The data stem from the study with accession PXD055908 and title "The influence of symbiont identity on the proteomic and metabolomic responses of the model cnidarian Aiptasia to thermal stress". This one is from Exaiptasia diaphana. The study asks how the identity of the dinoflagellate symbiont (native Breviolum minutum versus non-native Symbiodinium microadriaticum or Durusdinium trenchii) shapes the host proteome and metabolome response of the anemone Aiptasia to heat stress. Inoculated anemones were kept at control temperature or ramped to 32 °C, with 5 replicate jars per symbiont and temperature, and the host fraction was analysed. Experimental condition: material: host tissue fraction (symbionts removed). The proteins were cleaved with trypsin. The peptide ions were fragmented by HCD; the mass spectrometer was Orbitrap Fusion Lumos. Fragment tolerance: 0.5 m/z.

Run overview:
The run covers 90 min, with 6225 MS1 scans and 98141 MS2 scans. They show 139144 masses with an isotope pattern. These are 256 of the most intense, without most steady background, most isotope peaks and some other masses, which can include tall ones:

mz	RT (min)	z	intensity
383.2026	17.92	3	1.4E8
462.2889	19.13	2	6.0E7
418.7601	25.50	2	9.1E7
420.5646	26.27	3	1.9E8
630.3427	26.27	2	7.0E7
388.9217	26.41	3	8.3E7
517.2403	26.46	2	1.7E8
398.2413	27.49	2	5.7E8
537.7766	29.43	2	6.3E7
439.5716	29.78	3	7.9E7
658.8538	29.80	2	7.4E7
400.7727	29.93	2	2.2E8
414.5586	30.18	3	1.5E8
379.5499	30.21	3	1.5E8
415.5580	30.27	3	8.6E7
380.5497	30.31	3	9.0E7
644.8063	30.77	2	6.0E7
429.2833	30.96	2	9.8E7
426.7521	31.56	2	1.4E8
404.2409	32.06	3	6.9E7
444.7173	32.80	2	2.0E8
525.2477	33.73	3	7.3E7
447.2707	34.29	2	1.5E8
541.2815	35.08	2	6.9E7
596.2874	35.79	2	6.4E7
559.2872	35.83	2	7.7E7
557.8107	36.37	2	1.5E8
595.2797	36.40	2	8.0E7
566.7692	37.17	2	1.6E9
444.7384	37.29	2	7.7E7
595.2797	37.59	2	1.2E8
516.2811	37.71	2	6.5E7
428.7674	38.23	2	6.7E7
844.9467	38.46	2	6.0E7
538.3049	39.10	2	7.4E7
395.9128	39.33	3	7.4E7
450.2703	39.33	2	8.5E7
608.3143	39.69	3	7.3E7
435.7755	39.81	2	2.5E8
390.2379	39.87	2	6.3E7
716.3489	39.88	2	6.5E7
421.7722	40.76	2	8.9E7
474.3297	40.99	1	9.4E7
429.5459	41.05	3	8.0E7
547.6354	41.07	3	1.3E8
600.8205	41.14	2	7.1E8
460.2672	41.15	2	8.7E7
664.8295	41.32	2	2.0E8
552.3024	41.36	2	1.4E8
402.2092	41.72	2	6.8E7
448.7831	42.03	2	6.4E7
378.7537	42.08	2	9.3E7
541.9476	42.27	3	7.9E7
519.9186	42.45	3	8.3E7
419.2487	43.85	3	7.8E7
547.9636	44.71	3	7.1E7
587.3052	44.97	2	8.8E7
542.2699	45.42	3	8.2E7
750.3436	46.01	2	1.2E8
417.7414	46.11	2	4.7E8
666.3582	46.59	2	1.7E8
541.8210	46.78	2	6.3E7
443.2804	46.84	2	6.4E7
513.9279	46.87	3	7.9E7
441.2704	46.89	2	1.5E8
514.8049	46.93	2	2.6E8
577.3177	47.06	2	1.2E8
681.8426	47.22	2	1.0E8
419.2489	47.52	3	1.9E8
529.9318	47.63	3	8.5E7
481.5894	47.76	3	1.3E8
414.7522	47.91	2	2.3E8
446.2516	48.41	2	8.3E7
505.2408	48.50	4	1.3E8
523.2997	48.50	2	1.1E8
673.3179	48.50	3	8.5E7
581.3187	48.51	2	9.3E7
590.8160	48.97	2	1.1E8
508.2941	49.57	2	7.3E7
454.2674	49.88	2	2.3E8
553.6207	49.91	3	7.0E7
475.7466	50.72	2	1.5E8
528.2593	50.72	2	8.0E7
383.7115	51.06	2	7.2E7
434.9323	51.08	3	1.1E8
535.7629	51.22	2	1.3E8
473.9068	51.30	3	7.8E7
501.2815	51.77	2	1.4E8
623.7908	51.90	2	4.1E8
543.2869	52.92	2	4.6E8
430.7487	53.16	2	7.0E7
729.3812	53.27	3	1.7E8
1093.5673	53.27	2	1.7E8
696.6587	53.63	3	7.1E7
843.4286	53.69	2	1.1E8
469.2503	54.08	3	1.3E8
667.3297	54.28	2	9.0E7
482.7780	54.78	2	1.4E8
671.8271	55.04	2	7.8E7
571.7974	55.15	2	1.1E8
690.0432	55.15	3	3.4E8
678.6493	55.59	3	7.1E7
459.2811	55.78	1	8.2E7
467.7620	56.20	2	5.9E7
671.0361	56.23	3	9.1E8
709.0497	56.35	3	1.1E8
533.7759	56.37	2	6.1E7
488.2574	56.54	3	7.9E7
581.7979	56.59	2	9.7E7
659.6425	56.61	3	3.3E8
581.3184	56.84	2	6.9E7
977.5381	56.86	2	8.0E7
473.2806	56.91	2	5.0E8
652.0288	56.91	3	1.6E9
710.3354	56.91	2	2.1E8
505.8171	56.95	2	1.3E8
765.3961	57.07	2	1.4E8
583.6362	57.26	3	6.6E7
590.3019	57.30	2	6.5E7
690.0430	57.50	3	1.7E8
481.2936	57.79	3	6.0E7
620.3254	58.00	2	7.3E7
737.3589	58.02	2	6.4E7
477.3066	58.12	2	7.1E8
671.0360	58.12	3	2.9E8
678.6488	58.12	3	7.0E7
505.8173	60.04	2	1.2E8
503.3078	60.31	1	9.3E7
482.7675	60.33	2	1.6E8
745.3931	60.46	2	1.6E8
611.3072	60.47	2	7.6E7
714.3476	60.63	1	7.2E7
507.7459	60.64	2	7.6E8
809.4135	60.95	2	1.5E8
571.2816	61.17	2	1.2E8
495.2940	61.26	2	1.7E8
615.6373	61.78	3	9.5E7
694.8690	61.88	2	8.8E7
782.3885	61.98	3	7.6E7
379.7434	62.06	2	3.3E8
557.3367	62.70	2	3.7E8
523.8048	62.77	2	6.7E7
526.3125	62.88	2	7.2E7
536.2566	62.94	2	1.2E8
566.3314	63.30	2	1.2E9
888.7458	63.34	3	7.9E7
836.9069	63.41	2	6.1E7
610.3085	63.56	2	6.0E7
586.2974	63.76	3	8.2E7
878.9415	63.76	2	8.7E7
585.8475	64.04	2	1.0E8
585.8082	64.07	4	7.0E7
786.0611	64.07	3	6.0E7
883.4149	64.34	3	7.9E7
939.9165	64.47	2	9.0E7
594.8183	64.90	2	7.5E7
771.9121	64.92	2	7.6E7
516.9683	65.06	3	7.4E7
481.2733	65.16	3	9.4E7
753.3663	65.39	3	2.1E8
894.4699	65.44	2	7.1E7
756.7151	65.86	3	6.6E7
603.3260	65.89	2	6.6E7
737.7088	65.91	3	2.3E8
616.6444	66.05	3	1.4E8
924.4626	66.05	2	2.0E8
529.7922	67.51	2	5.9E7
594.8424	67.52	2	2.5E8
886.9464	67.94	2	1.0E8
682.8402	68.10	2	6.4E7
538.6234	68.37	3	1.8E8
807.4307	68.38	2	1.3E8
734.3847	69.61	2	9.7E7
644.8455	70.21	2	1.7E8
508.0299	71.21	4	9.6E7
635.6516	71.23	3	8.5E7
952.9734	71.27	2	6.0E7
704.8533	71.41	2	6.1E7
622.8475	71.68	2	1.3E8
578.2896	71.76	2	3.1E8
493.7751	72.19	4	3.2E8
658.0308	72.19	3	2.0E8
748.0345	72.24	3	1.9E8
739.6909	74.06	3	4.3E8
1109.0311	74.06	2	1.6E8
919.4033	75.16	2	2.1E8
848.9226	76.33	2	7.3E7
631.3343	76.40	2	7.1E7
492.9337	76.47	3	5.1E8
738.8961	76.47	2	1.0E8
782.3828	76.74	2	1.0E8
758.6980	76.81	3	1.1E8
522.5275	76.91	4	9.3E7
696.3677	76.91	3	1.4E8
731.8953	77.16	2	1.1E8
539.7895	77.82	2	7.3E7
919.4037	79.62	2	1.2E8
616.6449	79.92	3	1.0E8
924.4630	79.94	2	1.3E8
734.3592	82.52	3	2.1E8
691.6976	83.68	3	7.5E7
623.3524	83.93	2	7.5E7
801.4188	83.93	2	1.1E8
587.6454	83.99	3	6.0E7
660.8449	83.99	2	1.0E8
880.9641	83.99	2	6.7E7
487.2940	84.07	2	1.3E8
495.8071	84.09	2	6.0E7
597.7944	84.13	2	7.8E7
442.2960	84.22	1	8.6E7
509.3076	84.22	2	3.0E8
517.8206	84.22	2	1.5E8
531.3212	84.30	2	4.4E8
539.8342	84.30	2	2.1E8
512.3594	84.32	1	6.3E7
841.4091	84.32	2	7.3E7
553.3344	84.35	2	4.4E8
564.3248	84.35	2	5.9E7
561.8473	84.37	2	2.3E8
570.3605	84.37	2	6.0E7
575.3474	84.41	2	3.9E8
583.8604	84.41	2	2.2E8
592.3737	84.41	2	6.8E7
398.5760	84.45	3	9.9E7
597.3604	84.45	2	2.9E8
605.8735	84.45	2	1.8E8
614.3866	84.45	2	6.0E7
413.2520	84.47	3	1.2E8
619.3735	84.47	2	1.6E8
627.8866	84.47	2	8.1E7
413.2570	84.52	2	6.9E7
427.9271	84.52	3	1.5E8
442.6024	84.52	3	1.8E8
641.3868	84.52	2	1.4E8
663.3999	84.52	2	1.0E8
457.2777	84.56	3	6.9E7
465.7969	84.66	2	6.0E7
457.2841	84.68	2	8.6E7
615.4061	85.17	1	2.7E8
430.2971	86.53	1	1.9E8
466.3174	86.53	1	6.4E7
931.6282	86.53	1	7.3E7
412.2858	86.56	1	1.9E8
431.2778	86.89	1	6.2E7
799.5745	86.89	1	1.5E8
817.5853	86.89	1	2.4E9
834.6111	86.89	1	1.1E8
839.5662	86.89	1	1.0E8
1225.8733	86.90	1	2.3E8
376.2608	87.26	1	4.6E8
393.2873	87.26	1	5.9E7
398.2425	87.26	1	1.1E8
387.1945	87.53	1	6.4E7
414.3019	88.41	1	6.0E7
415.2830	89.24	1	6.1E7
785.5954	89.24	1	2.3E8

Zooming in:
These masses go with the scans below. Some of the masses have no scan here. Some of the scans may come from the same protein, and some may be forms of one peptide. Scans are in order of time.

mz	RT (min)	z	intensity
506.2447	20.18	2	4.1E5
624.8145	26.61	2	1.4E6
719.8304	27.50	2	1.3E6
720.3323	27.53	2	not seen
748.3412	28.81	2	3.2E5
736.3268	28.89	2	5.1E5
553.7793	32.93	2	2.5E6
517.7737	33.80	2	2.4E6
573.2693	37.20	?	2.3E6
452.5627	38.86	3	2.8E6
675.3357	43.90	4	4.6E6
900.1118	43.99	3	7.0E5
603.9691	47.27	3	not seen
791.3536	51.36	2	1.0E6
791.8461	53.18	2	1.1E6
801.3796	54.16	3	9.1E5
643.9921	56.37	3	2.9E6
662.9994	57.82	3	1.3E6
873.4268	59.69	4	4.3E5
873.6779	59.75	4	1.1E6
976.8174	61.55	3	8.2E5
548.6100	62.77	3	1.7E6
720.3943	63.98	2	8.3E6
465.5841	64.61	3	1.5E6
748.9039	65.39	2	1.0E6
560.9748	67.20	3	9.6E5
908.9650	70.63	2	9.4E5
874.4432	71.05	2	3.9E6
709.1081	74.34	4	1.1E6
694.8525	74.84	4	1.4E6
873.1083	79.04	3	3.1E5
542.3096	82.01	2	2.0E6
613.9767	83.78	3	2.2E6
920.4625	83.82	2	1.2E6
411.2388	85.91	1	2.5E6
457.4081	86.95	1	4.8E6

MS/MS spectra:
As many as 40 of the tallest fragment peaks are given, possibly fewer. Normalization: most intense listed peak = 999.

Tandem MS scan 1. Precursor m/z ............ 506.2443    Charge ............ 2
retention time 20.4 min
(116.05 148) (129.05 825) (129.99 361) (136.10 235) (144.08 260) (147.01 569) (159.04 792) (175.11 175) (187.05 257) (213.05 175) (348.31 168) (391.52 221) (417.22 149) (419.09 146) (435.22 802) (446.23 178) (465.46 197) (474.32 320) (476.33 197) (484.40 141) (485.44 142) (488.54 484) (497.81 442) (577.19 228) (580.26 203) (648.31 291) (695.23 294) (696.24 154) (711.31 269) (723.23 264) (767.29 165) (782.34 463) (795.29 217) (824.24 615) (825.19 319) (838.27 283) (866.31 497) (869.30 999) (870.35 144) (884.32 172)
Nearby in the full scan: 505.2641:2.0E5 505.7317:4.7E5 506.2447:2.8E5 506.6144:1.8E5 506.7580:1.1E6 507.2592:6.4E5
Best hit: TDM[Oxidation]ATLTSR, confident
Annotated peaks: y(1) (175.11); b(4)-H2O (417.22); b(4) (435.22); y(4) (476.33); y(5) (577.19); y(6) (648.31); y(7) (795.29)

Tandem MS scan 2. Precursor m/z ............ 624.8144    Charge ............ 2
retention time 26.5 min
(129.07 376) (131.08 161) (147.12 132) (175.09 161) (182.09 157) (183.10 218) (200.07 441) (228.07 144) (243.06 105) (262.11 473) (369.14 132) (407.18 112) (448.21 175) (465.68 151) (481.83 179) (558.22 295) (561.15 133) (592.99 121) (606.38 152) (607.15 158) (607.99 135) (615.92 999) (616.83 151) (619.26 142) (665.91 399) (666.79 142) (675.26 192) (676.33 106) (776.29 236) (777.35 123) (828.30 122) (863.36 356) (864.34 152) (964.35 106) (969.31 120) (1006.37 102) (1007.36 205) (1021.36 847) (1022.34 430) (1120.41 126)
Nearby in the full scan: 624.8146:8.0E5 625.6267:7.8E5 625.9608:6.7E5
Best hit: QVGTSTNLADSR, confident
Annotated peaks: y(1) (175.09); a(2) (200.07); b(2) (228.07); y(2) (262.11); b(4)-NH3 (369.14); y(4) (448.21); y(5) (561.15); precursor-H2O++ (615.92); y(6) (675.26); y(6) 13C (676.33); y(7) (776.29); y(7) 13C (777.35); y(8) (863.36); y(8) 13C (864.34); y(9) (964.35); b(10)-H2O (969.31); y(10) (1021.36); y(10) 13C (1022.34); y(11) (1120.41)

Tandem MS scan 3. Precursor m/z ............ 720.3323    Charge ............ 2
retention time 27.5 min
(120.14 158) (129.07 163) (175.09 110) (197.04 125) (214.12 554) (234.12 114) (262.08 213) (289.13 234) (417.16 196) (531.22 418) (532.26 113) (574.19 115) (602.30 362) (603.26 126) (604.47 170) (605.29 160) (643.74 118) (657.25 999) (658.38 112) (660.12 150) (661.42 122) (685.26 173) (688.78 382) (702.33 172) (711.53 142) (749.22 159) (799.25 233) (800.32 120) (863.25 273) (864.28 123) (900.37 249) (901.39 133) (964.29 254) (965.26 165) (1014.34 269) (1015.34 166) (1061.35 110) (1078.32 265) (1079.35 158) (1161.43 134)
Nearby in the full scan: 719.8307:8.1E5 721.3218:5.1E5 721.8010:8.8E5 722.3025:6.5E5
Best hit: VNFNTMMANQGGR, likely; VNFNTNM[Oxidation]ANQGGR as its M+1 isotope, unlikely
Different peptides fit this precursor.
Annotated peaks under the best match: immonium F (120.14); y(1) (175.09); b(2)-NH3 (197.04); b(2) (214.12); y(3) (289.13); y(4) (417.16); y(5) (531.22); y(5) 13C (532.26); y(6) (602.30); y(6) 13C (603.26); precursor-H2O++ (711.53)

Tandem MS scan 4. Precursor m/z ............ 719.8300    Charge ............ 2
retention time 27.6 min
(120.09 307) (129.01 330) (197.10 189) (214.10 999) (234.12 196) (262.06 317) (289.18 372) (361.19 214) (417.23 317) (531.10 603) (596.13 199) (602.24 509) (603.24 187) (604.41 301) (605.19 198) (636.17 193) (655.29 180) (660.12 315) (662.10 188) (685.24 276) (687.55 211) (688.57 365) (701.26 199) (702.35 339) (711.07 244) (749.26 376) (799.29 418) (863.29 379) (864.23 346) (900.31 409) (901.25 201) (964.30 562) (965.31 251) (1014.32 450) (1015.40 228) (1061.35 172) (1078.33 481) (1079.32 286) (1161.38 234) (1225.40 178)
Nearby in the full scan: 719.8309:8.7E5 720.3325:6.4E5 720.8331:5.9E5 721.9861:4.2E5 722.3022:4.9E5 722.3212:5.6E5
Best hit: VNFNTNM[Oxidation]ANQGGR, confident
Annotated peaks: immonium F (120.09); b(2)-NH3 (197.10); b(2) (214.10); y(3) (289.18); b(3) (361.19); y(4) (417.23); y(5) (531.10); y(6) (602.24); y(6) 13C (603.24); precursor-H2O++ (711.07); y(7) (749.26); y(8) (863.29); y(9) (964.30); y(9) 13C (965.31); y(10)-NH3 (1061.35); y(10) (1078.33); y(10) 13C (1079.32); y(11) (1225.40)

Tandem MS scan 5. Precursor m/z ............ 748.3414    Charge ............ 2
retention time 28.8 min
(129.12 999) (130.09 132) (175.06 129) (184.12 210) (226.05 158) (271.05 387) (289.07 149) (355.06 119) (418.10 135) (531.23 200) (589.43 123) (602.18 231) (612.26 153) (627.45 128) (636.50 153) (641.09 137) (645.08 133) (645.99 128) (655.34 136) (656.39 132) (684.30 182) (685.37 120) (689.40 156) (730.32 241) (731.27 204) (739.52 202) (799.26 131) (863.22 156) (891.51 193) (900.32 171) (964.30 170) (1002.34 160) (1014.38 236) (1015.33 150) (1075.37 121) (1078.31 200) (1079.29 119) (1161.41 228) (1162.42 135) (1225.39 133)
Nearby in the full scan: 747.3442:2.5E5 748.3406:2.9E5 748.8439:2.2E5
Against scan 4, this peptide measures about 57.02 Da heavier. Recurring here: that scan's y(3), y(5), y(6), y(8), y(9), y(10) and y(11). Moved by the same mass: scan 4's b(2) to 271.05, b(3) to 418.10.
Best hit: [Carbamidomethyl]-VNFNTNM[Oxidation]ANQGGR, likely
Annotated peaks: a(1) (129.12); y(1) (175.06); b(2) (271.05); y(3) (289.07); b(3) (418.10); y(5) (531.23); y(6) (602.18); precursor-H2O++ (739.52); y(8) (863.22); y(9) (964.30); y(10) (1078.31); y(11) (1225.39)

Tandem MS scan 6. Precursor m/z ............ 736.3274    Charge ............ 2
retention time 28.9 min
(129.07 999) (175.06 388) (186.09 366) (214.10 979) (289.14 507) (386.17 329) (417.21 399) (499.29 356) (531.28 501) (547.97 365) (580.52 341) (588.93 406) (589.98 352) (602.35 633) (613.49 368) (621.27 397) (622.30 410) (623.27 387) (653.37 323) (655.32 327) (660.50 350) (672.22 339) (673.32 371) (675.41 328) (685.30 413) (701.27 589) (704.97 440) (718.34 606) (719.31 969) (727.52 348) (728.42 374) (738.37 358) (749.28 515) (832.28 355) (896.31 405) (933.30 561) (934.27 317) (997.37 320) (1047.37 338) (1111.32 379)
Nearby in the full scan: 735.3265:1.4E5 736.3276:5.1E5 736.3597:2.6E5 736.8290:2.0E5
Best hit: VNFNTM[Oxidation]M[Oxidation]ANQGGR, confident
Annotated peaks: y(1) (175.06); a(2) (186.09); b(2) (214.10); y(3) (289.14); y(4) (417.21); y(9)++ (499.29); y(5) (531.28); y(6) (602.35); precursor-H2O++ (727.52); y(7) (749.28); y(8) (896.31); y(9) (997.37); y(10) (1111.32)

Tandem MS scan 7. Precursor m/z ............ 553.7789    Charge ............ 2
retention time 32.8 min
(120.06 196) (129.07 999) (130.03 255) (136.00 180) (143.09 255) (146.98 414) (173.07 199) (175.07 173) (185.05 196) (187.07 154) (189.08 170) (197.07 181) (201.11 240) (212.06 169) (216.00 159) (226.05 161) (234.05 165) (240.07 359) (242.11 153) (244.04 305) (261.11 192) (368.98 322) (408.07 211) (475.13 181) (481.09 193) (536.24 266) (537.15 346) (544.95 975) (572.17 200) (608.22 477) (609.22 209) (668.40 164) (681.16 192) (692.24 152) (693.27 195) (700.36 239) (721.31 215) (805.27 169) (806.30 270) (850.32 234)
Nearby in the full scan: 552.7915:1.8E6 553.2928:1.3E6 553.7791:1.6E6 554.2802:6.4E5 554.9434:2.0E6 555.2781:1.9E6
Best hit: QQEIAEFNK, confident
Annotated peaks: immonium F (120.06); y(1)-H2O (129.07); y(1) (146.98); b(2)-NH3 (240.07); y(2)-NH3 (244.04); y(2) (261.11); b(3)-NH3 (368.98); y(3) (408.07); y(4) (537.15); precursor-H2O++ (544.95); y(5) (608.22); y(5) 13C (609.22); b(6)-H2O (681.16); y(6) (721.31); y(7) (850.32)

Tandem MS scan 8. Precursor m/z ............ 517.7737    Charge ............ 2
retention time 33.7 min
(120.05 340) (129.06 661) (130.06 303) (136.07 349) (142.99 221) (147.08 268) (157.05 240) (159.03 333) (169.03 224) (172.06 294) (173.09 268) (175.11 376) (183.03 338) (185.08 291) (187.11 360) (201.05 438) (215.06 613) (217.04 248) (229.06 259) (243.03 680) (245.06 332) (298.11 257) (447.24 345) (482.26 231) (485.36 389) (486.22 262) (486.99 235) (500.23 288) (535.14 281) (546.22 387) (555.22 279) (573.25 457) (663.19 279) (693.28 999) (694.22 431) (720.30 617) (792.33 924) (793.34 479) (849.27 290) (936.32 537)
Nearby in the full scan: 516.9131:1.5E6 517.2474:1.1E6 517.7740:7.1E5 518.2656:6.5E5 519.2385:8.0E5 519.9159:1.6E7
Best hit: [Carbamidomethyl]-NAVFVNASR, probable
Annotated peaks: immonium F (120.05); y(1)-H2O (157.05); b(1) (172.06); y(1) (175.11); a(2) (215.06); b(2) (243.03); y(4) (447.24); y(5) (546.22); y(6) (693.28); y(6) 13C (694.22); y(7) (792.33); y(7) 13C (793.34)

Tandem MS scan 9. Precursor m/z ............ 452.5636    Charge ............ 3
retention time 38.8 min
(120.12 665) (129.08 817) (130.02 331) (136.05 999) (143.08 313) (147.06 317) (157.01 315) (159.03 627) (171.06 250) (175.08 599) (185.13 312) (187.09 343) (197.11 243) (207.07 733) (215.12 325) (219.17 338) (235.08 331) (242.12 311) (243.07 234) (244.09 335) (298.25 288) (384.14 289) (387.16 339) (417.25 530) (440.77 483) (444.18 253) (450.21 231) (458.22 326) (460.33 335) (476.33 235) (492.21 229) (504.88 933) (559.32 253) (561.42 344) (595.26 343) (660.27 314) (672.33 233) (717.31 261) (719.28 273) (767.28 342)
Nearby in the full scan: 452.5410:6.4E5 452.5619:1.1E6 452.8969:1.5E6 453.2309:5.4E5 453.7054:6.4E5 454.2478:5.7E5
Best hit: AYIGALGDHAPDR, confident
Annotated peaks: immonium Y (136.05); y(1) (175.08); a(2) (207.07); b(2) (235.08); y(5)++ (298.25); y(7)++ (384.14); y(3) (387.16); y(8)++ (440.77); b(9)++ (450.21); y(4) (458.22); y(10)++ (504.88); y(11)++ (561.42); y(5) (595.26); y(7) (767.28)

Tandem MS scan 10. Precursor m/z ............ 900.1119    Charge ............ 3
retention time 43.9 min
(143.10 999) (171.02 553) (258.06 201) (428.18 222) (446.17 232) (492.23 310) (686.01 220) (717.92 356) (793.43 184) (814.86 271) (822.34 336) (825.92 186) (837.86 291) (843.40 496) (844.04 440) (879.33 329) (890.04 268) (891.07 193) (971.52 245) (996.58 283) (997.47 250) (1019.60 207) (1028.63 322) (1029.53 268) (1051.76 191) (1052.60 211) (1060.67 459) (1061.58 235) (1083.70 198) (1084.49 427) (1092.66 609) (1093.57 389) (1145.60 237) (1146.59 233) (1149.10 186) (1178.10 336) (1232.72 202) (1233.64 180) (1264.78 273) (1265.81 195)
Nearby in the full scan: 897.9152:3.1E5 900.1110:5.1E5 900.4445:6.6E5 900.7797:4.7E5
Best hit: AVSSGIQNYESKPDRYPISNPM[Oxidation]TK, probable
Annotated peaks: a(2) (143.10); b(2) (171.02); b(3) (258.06); y(4) (492.23); y(17)+++ (686.01); y(12)++ (717.92); y(22)+++ (843.40); y(16)++ (971.52); y(17)-H2O++ (1019.60); y(17)++ (1028.63); y(18)-H2O++ (1083.70); y(18)++ (1092.66); y(19)++ (1149.10); y(22)++ or b(12) (1264.78)

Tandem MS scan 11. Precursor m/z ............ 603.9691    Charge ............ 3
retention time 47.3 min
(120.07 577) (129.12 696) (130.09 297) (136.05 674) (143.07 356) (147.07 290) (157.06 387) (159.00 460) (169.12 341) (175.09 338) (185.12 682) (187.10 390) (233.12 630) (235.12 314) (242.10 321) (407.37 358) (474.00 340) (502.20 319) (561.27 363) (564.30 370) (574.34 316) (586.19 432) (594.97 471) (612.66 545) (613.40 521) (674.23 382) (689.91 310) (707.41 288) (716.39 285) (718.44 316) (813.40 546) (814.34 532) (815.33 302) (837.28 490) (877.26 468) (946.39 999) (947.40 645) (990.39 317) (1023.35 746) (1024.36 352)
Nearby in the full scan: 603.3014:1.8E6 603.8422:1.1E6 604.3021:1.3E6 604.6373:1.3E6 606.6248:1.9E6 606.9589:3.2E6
Best hit: NC[Carbamidomethyl]VVLPHIGSAEEQTR, probable
Annotated peaks: y(1)-H2O (157.06); y(1) (175.09); y(10)++ (564.30); b(5) (586.19); y(11)++ (612.66); y(6)-NH3 (716.39); y(8) (877.26); y(9) or b(9) (990.39)

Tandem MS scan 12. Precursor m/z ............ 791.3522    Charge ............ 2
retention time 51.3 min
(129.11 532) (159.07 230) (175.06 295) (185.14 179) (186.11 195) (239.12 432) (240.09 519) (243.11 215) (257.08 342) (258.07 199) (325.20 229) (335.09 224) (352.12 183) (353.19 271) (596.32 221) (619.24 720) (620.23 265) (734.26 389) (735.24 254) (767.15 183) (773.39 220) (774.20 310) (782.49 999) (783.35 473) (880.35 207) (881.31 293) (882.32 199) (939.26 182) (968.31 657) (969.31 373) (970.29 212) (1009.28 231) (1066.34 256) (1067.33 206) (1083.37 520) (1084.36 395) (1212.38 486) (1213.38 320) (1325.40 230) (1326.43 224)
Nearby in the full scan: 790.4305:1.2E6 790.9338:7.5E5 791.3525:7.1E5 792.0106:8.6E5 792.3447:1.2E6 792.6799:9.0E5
Best hit: QQIEDSFDGNIC[Carbamidomethyl]R, confident
Annotated peaks: y(1) (175.06); b(2)-H2O (239.12); b(2)-NH3 (240.09); b(2) (257.08); y(2) (335.09); b(3)-H2O (352.12); b(3)-NH3 (353.19); b(5)-H2O (596.32); y(5) (619.24); y(5) 13C (620.23); y(6) (734.26); precursor-H2O++ (782.49); y(7) (881.31); y(7) 13C (882.32); y(8) (968.31); y(8) 13C (969.31); y(9)-NH3 (1066.34); y(9)-NH3 13C (1067.33); y(9) (1083.37); y(9) 13C (1084.36); y(10) (1212.38); y(10) 13C (1213.38); y(11) (1325.40); y(11) 13C (1326.43)

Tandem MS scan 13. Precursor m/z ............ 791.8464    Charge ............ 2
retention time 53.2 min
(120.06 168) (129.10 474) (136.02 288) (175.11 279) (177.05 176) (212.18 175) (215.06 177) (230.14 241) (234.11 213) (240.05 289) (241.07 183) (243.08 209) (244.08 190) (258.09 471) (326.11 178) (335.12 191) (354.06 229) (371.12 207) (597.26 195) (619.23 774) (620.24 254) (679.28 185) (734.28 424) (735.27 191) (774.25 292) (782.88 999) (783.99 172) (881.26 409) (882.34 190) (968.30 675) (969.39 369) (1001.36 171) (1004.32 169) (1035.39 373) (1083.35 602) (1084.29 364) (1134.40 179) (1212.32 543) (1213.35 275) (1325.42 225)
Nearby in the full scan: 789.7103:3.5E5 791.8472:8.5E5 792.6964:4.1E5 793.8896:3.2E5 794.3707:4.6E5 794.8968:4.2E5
Best hit: QEIEDSFDGNIC[Carbamidomethyl]R, confident
Annotated peaks: immonium F (120.06); y(1) (175.11); a(2) (230.14); b(2)-H2O (240.05); b(2) (258.09); y(2) (335.12); b(3)-NH3 (354.06); b(3) (371.12); b(5)-H2O (597.26); y(5) (619.23); y(5) 13C (620.24); y(6) (734.28); y(6) 13C (735.27); precursor-H2O++ (782.88); y(7) (881.26); y(7) 13C (882.34); y(8) (968.30); y(8) 13C (969.39); b(9)-NH3 (1004.32); y(9) (1083.35); y(9) 13C (1084.29); y(10) (1212.32); y(10) 13C (1213.35); y(11) (1325.42)

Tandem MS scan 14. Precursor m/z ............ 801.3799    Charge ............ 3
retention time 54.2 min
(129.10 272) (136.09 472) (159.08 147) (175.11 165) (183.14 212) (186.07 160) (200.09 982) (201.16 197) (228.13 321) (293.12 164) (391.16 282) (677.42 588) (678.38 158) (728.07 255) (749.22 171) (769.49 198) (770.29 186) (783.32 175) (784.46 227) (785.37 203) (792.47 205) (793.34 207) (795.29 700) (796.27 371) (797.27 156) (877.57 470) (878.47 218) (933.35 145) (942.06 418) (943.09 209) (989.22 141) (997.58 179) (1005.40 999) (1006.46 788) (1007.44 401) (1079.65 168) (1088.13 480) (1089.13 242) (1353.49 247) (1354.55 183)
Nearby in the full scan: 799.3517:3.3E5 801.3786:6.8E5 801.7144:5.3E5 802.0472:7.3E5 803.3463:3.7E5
Best hit: NLYEEGQNTPGGHPIPYC[Carbamidomethyl]SIR, confident
Annotated peaks: immonium Y (136.09); y(1) (175.11); a(2) (200.09); b(2) (228.13); b(3) (391.16); y(12)++ (677.42); y(13)++ (728.07); y(6) (795.29); y(6) 13C (796.27); y(16)++ (877.57); y(17)-NH3++ or y(17)-H2O++ (933.35); y(17)++ (942.06); y(18)-H2O++ (997.58); y(8) (1005.40); y(19)++ (1088.13); y(12) (1353.49); y(12) 13C (1354.55)

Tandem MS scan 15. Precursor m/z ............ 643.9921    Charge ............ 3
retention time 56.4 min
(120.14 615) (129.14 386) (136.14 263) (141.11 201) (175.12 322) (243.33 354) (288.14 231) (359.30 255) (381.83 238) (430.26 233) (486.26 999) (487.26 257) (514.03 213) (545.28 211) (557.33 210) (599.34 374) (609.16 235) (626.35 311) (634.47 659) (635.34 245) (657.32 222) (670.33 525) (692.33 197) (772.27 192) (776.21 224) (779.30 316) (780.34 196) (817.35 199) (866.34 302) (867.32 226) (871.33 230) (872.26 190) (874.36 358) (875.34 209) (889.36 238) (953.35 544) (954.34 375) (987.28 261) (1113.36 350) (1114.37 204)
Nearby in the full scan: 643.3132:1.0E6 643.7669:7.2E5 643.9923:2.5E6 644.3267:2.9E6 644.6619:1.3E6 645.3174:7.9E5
Best hit: SQNAHAYVNAGFAIPVDR, confident
Annotated peaks: immonium F (120.14); immonium Y (136.14); y(1) (175.12); y(4) (486.26); y(4) 13C (487.26); b(11)++ (557.33); y(5) (599.34); b(6) (609.16); b(13)-H2O++ (657.32); y(6) (670.33); b(7) (772.27); y(7) (817.35); b(8) (871.33); y(8) (874.36); y(8) 13C (875.34); b(11) (1113.36); b(11) 13C (1114.37)

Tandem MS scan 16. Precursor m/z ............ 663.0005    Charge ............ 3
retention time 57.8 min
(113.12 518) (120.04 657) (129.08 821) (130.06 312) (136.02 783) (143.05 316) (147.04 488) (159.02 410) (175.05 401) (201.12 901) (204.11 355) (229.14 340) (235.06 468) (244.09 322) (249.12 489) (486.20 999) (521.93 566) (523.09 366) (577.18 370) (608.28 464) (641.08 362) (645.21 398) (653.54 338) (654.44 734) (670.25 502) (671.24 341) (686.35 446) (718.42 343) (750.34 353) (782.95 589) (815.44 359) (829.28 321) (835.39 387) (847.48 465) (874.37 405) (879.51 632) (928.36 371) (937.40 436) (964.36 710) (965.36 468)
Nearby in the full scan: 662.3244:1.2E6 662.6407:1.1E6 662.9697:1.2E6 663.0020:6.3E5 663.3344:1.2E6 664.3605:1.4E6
Best hit: [Carbamidomethyl]-SQNAHAYVNAGFAIPVDR, unlikely; SQNAH[Carbamidomethyl]AYVNAGFAIPVDR, unlikely
Too few site-determining ions to place the modification firmly.
Annotated peaks under the best match: immonium F (120.04); immonium Y (136.02); y(1) (175.05); y(4) (486.20); b(9)++ (521.93); y(6) (670.25); b(7) (829.28); y(8) (874.37); b(8) (928.36)

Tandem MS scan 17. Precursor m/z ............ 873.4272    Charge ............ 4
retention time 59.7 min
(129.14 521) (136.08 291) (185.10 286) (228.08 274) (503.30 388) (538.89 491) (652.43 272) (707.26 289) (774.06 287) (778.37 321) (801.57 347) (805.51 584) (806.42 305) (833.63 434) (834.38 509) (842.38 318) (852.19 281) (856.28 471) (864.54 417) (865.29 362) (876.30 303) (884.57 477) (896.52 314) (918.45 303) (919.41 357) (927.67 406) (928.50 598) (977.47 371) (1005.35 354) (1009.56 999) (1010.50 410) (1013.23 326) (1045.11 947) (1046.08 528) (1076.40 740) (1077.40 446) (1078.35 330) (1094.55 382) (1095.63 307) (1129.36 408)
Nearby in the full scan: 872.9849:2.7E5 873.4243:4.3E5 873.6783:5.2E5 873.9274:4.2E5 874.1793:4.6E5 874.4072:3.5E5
Best hit: VTYKPSEEAAVQVAYSTGPGEGVIM[Oxidation]SNKDYQR, probable
Annotated peaks: immonium Y (136.08); b(9)++ (503.30); b(10)++ (538.89); b(12)++ (652.43); b(7) or y(14)++ (805.51); y(16)++ (884.57); y(17)++ (927.67); b(9) (1005.35); y(18)++ (1009.56); y(19)++ (1045.11); b(10) (1076.40); b(10) 13C (1077.40); y(20)++ (1094.55)

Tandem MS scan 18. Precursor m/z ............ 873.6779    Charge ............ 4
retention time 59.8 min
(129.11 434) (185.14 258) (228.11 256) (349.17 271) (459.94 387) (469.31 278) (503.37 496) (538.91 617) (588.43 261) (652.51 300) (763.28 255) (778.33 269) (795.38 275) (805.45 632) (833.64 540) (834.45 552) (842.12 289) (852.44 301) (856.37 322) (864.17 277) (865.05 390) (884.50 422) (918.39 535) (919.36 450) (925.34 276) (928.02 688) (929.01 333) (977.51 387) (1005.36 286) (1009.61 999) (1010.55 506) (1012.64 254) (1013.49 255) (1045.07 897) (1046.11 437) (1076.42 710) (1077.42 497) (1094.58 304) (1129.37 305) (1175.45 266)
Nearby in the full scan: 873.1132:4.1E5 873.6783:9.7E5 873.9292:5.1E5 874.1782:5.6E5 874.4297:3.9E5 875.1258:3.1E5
Best hit: VTYKPSEEAAVQVAYSTGPGEGVIM[Oxidation]SNKDYQR as its M+1 isotope, probable
Annotated peaks: b(9)++ (503.37); b(10)++ (538.91); b(11)++ (588.43); b(12)++ (652.51); b(7) (805.45); y(16)++ (884.50); y(17)++ (928.02); b(9) (1005.36); y(18)++ (1009.61); y(19)++ (1045.07); b(10) (1076.42); b(10) 13C (1077.42); y(20)++ (1094.58); b(11) (1175.45)

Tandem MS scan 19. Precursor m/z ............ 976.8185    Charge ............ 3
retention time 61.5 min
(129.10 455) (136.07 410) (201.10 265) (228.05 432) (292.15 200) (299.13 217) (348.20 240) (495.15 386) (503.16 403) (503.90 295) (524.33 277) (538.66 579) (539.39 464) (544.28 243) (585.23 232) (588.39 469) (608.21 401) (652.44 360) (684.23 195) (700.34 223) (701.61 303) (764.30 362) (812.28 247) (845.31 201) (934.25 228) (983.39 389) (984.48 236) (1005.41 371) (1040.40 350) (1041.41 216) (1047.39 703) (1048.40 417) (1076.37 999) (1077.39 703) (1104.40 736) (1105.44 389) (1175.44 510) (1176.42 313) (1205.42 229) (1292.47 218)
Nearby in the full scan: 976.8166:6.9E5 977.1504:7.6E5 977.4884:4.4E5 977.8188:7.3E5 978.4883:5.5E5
Compared with scan 17, the neutral mass is about 562.25 Da lighter. The peaks in common include scan 17's b(9), b(9)++, b(10), b(10)++ and b(12)++.
Best hit: VTYKPSEEAAVQVAYSTGPGEGVIM[Oxidation]SNK, confident
Annotated peaks: y(1)-H2O (129.10); immonium Y (136.07); b(2) (201.10); y(3) (348.20); y(4) (495.15); b(9)++ (503.16); y(10)++ (524.33); b(10)++ (538.66); b(11)++ (588.39); y(5) (608.21); b(12)++ (652.44); y(7) (764.30); b(8) (934.25); b(9) (1005.41); y(10) (1047.39); y(10) 13C (1048.40); b(10) (1076.37); b(10) 13C (1077.39); y(11) (1104.40); y(11) 13C (1105.44); b(11) (1175.44); b(11) 13C (1176.42); y(12) (1205.42); y(13) (1292.47)

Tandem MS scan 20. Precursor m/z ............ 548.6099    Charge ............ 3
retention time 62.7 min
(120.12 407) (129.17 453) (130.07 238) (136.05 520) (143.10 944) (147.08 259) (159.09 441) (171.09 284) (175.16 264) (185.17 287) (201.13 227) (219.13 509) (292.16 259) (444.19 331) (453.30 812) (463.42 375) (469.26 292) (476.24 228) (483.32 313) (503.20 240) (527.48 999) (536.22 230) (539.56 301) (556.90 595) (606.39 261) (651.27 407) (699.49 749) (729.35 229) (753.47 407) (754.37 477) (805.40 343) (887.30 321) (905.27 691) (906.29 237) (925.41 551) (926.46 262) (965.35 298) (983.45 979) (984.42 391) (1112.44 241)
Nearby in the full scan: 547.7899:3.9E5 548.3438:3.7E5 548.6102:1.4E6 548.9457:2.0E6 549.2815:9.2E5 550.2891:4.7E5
Best hit: M[Oxidation]VDAVFADKDTLFR, confident
Annotated peaks: immonium F (120.12); y(1) (175.16); a(2) (219.13); y(8)++ (483.32); y(4) (536.22); y(9)++ (556.90); y(10)++ (606.39); y(5) (651.27); y(12)++ (699.49); y(8) (965.35); y(9) (1112.44)

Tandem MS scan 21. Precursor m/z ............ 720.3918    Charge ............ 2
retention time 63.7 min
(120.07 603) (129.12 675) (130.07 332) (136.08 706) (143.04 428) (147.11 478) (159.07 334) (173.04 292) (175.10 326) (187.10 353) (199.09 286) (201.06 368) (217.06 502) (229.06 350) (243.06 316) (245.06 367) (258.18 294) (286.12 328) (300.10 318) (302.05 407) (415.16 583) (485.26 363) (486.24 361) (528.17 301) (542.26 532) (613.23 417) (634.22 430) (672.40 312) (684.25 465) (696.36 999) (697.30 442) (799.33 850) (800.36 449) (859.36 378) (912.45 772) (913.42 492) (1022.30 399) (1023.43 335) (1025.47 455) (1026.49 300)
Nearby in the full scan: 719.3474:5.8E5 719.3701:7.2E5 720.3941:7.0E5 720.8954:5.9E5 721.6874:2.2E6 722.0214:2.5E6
Best hit: IDGELLDAAGPQLK, confident
Annotated peaks: y(1) (147.11); a(2) (201.06); b(2) (229.06); a(3) (258.18); b(3) (286.12); b(4) (415.16); y(4) (485.26); b(5) (528.17); y(5) (542.26); y(6) (613.23); y(7) (684.25); y(8) (799.33); y(8) 13C (800.36); y(9) (912.45); y(9) 13C (913.42); y(10) (1025.47); y(10) 13C (1026.49)

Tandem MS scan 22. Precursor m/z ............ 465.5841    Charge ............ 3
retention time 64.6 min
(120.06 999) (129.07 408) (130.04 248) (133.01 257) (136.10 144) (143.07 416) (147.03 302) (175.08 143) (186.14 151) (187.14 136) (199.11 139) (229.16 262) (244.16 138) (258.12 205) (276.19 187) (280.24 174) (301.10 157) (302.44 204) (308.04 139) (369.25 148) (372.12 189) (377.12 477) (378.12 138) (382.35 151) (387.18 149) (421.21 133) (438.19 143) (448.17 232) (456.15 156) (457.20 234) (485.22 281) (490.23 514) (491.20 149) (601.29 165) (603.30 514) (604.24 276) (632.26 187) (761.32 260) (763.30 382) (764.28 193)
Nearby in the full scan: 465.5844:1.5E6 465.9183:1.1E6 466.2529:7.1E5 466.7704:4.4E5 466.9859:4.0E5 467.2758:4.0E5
Best hit: GKDAIFC[Carbamidomethyl]LLTEK, confident
Annotated peaks: immonium F (120.06); y(1)-H2O (129.07); y(1) (147.03); b(2) (186.14); y(2)-H2O (258.12); y(2) (276.19); b(3) (301.10); b(4) (372.12); y(3) (377.12); y(3) 13C (378.12); y(6)++ (382.35); y(7)++ (456.15); a(5) (457.20); b(5) (485.22); y(4) (490.23); y(4) 13C (491.20); y(5) (603.30); b(6) (632.26); y(6) (763.30); y(6) 13C (764.28)

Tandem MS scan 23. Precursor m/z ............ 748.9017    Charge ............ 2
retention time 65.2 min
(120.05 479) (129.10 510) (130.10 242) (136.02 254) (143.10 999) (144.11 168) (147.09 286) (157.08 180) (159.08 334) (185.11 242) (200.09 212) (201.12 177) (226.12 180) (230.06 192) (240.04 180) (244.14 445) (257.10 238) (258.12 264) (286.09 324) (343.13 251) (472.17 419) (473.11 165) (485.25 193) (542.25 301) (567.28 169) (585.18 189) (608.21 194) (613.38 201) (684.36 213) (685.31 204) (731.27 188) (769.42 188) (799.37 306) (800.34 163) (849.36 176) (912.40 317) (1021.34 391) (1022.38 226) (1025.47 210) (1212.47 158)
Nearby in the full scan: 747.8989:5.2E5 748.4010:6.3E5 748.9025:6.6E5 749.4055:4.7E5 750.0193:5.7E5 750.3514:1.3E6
Best hit: [Carbamidomethyl]-IDGELLDAAGPQLK, possible; ID[Carbamidomethyl]GELLDAAGPQLK, unlikely
Too few site-determining ions to place the modification firmly.
Annotated peaks under the best match: y(1)-H2O (129.10); a(1) (143.10); y(1) (147.09); a(2) (258.12); b(2) (286.09); b(3) (343.13); b(4) (472.17); b(4) 13C (473.11); y(4) (485.25); y(5) (542.25); b(5)-H2O (567.28); b(5) (585.18); y(6) (613.38); y(7) (684.36); y(8) (799.37); y(8) 13C (800.34); y(9) (912.40); y(10) (1025.47)

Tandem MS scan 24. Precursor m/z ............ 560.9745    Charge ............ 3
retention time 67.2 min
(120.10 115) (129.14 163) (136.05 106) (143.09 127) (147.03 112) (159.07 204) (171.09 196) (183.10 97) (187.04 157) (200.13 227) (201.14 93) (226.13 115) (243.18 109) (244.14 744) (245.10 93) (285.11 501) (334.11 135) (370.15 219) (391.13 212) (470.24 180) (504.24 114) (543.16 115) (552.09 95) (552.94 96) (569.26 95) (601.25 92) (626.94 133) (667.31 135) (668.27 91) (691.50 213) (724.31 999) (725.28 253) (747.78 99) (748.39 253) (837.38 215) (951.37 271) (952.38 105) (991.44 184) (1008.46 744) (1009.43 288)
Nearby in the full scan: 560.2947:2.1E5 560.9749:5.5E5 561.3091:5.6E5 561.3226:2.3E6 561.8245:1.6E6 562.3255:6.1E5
Best hit: DALEVLDKEVVPEPK, confident
Annotated peaks: y(1)-H2O (129.14); y(1) (147.03); a(2) (159.07); b(2) (187.04); y(2)-H2O (226.13); y(2) (244.14); y(5)++ (285.11); y(4) (470.24); y(5) (569.26); y(11)++ (626.94); y(12)++ (691.50); y(13)++ (748.39)

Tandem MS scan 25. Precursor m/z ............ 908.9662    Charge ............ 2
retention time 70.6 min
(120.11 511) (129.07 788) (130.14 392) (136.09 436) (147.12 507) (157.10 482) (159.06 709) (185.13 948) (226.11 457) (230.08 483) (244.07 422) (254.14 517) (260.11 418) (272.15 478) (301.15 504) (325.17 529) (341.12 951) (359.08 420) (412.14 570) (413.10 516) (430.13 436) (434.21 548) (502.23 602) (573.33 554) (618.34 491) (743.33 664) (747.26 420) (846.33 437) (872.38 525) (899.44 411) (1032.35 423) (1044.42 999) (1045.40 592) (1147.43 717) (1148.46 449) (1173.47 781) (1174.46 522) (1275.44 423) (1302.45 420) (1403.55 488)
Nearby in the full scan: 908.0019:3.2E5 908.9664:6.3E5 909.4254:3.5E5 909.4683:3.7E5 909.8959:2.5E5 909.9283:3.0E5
Best hit: LASAATEEGDEGLAEILK, confident
Annotated peaks: y(1)-H2O (129.07); y(1) (147.12); a(2) (157.10); b(2) (185.13); a(3) (244.07); y(2) (260.11); b(3) (272.15); y(4) (502.23); y(5) (573.33); y(7) (743.33); y(8) (872.38); y(10) (1044.42); y(10) 13C (1045.40); y(11) (1173.47); y(11) 13C (1174.46); y(12) (1302.45); y(13) (1403.55)

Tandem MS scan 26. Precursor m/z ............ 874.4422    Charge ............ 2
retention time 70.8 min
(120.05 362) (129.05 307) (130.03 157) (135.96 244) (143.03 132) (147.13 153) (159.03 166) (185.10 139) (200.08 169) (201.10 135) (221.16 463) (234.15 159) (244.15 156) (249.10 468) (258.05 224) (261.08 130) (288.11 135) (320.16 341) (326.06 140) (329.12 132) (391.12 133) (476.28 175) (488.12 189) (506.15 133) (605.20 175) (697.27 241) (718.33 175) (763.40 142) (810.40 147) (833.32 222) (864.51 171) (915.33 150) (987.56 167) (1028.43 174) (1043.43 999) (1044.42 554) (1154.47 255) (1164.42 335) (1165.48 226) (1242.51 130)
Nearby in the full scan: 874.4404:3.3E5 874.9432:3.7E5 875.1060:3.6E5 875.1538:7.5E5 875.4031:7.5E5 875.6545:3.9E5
Best hit: TFAADAQPIDIEELSK, confident
Annotated peaks: immonium F (120.05); y(1)-H2O (129.05); y(1) (147.13); a(2) (221.16); y(2) (234.15); b(2) (249.10); b(3) (320.16); y(3)-H2O (329.12); b(4) (391.12); y(4) (476.28); b(5)-H2O (488.12); b(5) (506.15); y(5) (605.20); y(6) (718.33); y(7) (833.32); b(9) (915.33); y(9) (1043.43); y(9) 13C (1044.42); y(10)-NH3 (1154.47); y(11) (1242.51)

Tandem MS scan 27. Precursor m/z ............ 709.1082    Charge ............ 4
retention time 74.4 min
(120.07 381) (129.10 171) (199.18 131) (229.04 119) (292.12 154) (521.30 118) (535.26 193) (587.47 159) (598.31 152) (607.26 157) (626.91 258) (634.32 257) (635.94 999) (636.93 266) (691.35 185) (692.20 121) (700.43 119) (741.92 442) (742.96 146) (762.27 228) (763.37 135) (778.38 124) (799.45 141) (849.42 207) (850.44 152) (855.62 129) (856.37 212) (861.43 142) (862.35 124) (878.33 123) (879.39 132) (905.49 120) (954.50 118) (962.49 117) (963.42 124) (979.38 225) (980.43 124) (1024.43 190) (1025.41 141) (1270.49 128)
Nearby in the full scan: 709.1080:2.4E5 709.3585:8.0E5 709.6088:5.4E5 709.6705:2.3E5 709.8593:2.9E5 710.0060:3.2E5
Best hit: LHINGVQFDVNNPDPH[Carbamidomethyl]TSLNEFIR, probable
Annotated peaks: immonium F (120.07); b(5) (535.26); y(9)++ (587.47); b(6) (634.32); y(10)++ (635.94); y(17)+++ (691.35); y(12)++ (741.92); b(7) (762.27); b(7) 13C (763.37); b(22)+++ (849.42); y(7) (878.33); y(15)++ (905.49); y(16)++ (963.42); y(8) (979.38); y(8) 13C (980.43); b(9) (1024.43); b(9) 13C (1025.41); y(10) (1270.49)

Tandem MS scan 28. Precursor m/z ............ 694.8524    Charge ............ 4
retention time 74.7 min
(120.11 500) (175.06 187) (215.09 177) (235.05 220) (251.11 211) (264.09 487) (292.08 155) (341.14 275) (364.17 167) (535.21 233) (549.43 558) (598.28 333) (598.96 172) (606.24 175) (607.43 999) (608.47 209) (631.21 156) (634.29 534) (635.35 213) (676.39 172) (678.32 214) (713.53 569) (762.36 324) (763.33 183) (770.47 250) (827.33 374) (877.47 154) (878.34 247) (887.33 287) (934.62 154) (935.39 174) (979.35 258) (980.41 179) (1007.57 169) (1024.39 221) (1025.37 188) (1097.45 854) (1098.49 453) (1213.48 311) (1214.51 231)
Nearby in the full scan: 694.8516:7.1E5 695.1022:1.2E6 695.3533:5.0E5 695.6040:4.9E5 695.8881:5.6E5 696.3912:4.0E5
Against scan 27, this peptide measures about 57.02 Da lighter. Recurring here: scan 27's b(5), b(6), b(7), b(9), y(7) and y(8). Shifted by that mass, divided by the ion's charge: scan 27's y(10) to 1213.48, y(10)++ to 607.43, y(12)++ to 713.53, y(16)++ to 934.62.
Best hit: LHINGVQFDVNNPDPHTSLNEFIR, confident
Annotated peaks: immonium F (120.11); y(1) (175.06); b(2) (251.11); b(3) (364.17); b(5) (535.21); y(10)++ (607.43); b(6) (634.29); b(6) 13C (635.35); b(12)++ (676.39); y(5) (678.32); y(12)++ (713.53); b(7) (762.36); b(7) 13C (763.33); y(13)++ (770.47); y(14)++ (827.33); y(7) (878.34); y(16)++ (934.62); y(8) (979.35); y(8) 13C (980.41); b(9) (1024.39); y(10) (1213.48); y(10) 13C (1214.51)

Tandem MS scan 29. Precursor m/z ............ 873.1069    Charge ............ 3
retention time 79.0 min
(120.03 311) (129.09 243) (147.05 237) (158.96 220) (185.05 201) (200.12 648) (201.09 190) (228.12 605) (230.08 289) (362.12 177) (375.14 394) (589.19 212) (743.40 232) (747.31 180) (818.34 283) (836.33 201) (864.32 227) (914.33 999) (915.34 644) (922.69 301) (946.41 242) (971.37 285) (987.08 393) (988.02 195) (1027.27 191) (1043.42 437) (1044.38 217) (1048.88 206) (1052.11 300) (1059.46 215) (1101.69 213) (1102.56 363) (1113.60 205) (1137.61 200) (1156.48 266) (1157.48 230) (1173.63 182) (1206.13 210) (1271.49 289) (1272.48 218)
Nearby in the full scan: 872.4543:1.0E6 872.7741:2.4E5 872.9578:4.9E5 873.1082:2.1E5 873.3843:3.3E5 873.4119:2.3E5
Best hit: LASAATEEGDEGLAEILKANDELTR as its M+1 isotope, probable
Annotated peaks: b(2) (185.05); y(13)++ (743.40); y(6) (747.31); y(7) (818.34); y(15)++ or b(17)++ (836.33); y(17)++ (922.69); y(8) (946.41); y(18)++ (987.08); y(9) (1059.46); y(21)++ (1137.61)

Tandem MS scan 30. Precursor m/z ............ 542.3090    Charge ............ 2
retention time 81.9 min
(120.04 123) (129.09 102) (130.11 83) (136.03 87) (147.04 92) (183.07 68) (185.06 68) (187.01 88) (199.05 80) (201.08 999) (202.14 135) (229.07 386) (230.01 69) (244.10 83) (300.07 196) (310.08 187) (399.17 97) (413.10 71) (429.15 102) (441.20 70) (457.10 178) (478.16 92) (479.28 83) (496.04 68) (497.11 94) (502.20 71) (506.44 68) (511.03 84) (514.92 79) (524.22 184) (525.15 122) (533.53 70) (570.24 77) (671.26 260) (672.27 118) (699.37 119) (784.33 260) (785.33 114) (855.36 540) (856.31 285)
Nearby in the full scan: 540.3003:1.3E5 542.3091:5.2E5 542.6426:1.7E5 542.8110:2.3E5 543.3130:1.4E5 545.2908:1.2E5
Best hit: DLALTLFYK, confident
Annotated peaks: immonium F (120.04); y(1)-H2O (129.09); immonium Y (136.03); y(1) (147.04); a(2) (201.08); b(2) (229.07); b(3) (300.07); y(2) (310.08); b(4) (413.10); y(3) (457.10); y(4) (570.24); y(5) (671.26); y(5) 13C (672.27); y(6) (784.33); y(6) 13C (785.33); y(7) (855.36); y(7) 13C (856.31)

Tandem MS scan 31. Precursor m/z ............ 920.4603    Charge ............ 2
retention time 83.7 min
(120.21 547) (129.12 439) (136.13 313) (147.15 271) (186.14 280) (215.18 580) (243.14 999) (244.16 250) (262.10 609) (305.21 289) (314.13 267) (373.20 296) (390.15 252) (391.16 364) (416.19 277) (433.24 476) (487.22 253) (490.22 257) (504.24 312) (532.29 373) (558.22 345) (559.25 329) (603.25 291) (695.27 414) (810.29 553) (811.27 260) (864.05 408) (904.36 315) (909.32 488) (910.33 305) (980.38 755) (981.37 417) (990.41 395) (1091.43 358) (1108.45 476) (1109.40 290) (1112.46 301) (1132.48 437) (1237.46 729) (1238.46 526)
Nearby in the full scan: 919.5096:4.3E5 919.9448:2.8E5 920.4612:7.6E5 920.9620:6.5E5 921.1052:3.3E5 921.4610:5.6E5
Best hit: IEFNVEQAVDYVQSAK, confident
Annotated peaks: immonium F (120.21); y(1)-H2O (129.12); immonium Y (136.13); y(1) (147.15); a(2) (215.18); b(2) (243.14); y(3) (305.21); b(3) (390.15); y(4)-NH3 (416.19); y(4) (433.24); b(4)-NH3 (487.22); b(4) (504.24); y(5) (532.29); b(5) (603.25); y(6) (695.27); y(7) (810.29); y(7) 13C (811.27); y(15)++ (864.05); y(8) (909.32); y(8) 13C (910.33); y(9) (980.38); y(9) 13C (981.37); y(10) (1108.45); y(10) 13C (1109.40); y(11) (1237.46); y(11) 13C (1238.46)

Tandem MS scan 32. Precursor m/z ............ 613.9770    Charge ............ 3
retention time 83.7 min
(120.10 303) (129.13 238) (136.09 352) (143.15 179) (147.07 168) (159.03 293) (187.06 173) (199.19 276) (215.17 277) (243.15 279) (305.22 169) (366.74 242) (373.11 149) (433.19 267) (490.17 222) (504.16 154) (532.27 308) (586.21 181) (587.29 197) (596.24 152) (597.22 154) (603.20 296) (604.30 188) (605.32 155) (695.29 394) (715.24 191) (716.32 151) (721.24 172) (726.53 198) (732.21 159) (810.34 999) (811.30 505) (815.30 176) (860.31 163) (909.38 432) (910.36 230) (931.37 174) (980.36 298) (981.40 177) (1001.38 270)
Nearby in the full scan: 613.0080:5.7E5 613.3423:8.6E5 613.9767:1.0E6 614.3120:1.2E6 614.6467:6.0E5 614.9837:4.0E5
The same neutral mass as scan 31, in a different charge state and at about the same time. The peaks in common include that scan's y(1), y(3), y(4), y(5), y(6), y(7), y(8) and y(9).
Best hit: IEFNVEQAVDYVQSAK, confident
Annotated peaks: immonium F (120.10); y(1)-H2O (129.13); immonium Y (136.09); y(1) (147.07); a(2) (215.17); b(2) (243.15); y(3) (305.22); b(6)++ (366.74); y(4) (433.19); b(4) (504.16); y(5) (532.27); b(5)-NH3 (586.21); b(5) (603.20); y(6) (695.29); b(6)-NH3 (715.24); b(6) (732.21); y(7) (810.34); y(7) 13C (811.30); b(7) (860.31); y(8) (909.38); y(8) 13C (910.36); b(8) (931.37); y(9) (980.36); y(9) 13C (981.40)

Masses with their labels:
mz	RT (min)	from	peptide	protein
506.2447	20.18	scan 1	TDM[Oxidation]ATLTSR	Glyoxylate reductase/hydroxypyruvate reductase (A0A913XUT6)
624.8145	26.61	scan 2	QVGTSTNLADSR	t-SNARE coiled-coil homology domain-containing protein (A0A913Y4M5)
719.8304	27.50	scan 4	VNFNTNM[Oxidation]ANQGGR	FAD-binding PCMH-type domain-containing protein (A0A913YFG6)
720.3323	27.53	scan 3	VNFNTMMANQGGR (uncertain)	a variant or close relative of FAD-binding PCMH-type domain-containing protein (A0A913YFG6), if the peptide is right
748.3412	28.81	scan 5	[Carbamidomethyl]-VNFNTNM[Oxidation]ANQGGR (uncertain)	FAD-binding PCMH-type domain-containing protein (A0A913YFG6), if the peptide is right
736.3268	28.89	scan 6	VNFNTM[Oxidation]M[Oxidation]ANQGGR	a variant or close relative of FAD-binding PCMH-type domain-containing protein (A0A913YFG6)
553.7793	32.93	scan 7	QQEIAEFNK	FAD-binding PCMH-type domain-containing protein (A0A913YFG6)
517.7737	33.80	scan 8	[Carbamidomethyl]-NAVFVNASR	Glyoxylate reductase/hydroxypyruvate reductase (A0A913XUT6)
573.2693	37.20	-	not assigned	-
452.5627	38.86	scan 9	AYIGALGDHAPDR	FAD-binding PCMH-type domain-containing protein (A0A913YFG6)
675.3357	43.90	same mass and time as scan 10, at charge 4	AVSSGIQNYESKPDRYPISNPM[Oxidation]TK	FAD-binding PCMH-type domain-containing protein (A0A913YFG6)
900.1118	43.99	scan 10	AVSSGIQNYESKPDRYPISNPM[Oxidation]TK	FAD-binding PCMH-type domain-containing protein (A0A913YFG6)
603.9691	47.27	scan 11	NC[Carbamidomethyl]VVLPHIGSAEEQTR	Glyoxylate reductase/hydroxypyruvate reductase (A0A913XUT6)
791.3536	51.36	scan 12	QQIEDSFDGNIC[Carbamidomethyl]R	a variant or close relative of FAD-binding PCMH-type domain-containing protein (A0A913YFG6)
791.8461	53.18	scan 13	QEIEDSFDGNIC[Carbamidomethyl]R	FAD-binding PCMH-type domain-containing protein (A0A913YFG6)
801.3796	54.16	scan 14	NLYEEGQNTPGGHPIPYC[Carbamidomethyl]SIR	FAD-binding PCMH-type domain-containing protein (A0A913YFG6)
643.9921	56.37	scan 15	SQNAHAYVNAGFAIPVDR	FAD-binding PCMH-type domain-containing protein (A0A913YFG6)
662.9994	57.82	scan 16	[Carbamidomethyl]-SQNAHAYVNAGFAIPVDR (only a guess)	FAD-binding PCMH-type domain-containing protein (A0A913YFG6), if the peptide is right
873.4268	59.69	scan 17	VTYKPSEEAAVQVAYSTGPGEGVIM[Oxidation]SNKDYQR	Translocon-associated protein subunit beta (A0A913XIR3)
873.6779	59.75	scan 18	VTYKPSEEAAVQVAYSTGPGEGVIM[Oxidation]SNKDYQR as its M+1 isotope	Translocon-associated protein subunit beta (A0A913XIR3)
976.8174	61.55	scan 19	VTYKPSEEAAVQVAYSTGPGEGVIM[Oxidation]SNK	Translocon-associated protein subunit beta (A0A913XIR3)
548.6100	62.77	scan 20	M[Oxidation]VDAVFADKDTLFR	Glyoxylate reductase/hydroxypyruvate reductase (A0A913XUT6)
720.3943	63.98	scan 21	IDGELLDAAGPQLK	Glyoxylate reductase/hydroxypyruvate reductase (A0A913XUT6)
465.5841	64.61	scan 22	GKDAIFC[Carbamidomethyl]LLTEK	Glyoxylate reductase/hydroxypyruvate reductase (A0A913XUT6)
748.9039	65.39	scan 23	[Carbamidomethyl]-IDGELLDAAGPQLK (only a guess)	Glyoxylate reductase/hydroxypyruvate reductase (A0A913XUT6), if the peptide is right
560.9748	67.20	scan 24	DALEVLDKEVVPEPK	FAD-binding PCMH-type domain-containing protein (A0A913YFG6)
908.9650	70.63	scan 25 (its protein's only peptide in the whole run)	LASAATEEGDEGLAEILK	Uncharacterized protein (A0A913Y2X9) (rests on one peptide)
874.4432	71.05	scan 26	TFAADAQPIDIEELSK	FAD-binding PCMH-type domain-containing protein (A0A913YFG6)
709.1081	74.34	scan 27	LHINGVQFDVNNPDPH[Carbamidomethyl]TSLNEFIR	FAD-binding PCMH-type domain-containing protein (A0A913YFG6)
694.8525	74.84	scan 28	LHINGVQFDVNNPDPHTSLNEFIR	FAD-binding PCMH-type domain-containing protein (A0A913YFG6)
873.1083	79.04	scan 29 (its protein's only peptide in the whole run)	LASAATEEGDEGLAEILKANDELTR as its M+1 isotope	Uncharacterized protein (A0A913Y2X9) (rests on one peptide)
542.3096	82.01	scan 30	DLALTLFYK	FAD-binding PCMH-type domain-containing protein (A0A913YFG6)
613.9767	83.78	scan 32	IEFNVEQAVDYVQSAK	t-SNARE coiled-coil homology domain-containing protein (A0A913Y4M5)
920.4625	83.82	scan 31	IEFNVEQAVDYVQSAK	t-SNARE coiled-coil homology domain-containing protein (A0A913Y4M5)
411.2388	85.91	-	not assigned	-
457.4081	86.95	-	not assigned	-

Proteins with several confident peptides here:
- Scans 1, 8, 11, 20, 21 and 22: 6 peptides of Glyoxylate reductase/hydroxypyruvate reductase (A0A913XUT6). These scans cover residues 45-70, 188-201, 231-239 and 281-305 of its 322 residues. Scan 23 may belong here too.
- Scans 2, 31 and 32: 2 peptides of t-SNARE coiled-coil homology domain-containing protein (A0A913Y4M5). These scans cover residues 111-122 and 241-256 of its 296 residues.
- Scans 4, 6, 7, 9, 10, 12, 13, 14, 15, 24, 26, 27, 28 and 30: 13 peptides of FAD-binding PCMH-type domain-containing protein (A0A913YFG6) or of its close relatives. Scans 3, 5 and 16 may belong here too.
- Scans 17, 18 and 19: 2 peptides of Translocon-associated protein subunit beta (A0A913XIR3). These scans cover residues 145-176 of its 218 residues.
- Scans 25 and 29: 2 peptides of Uncharacterized protein (A0A913Y2X9). These scans cover residues 250-274 of its 705 residues.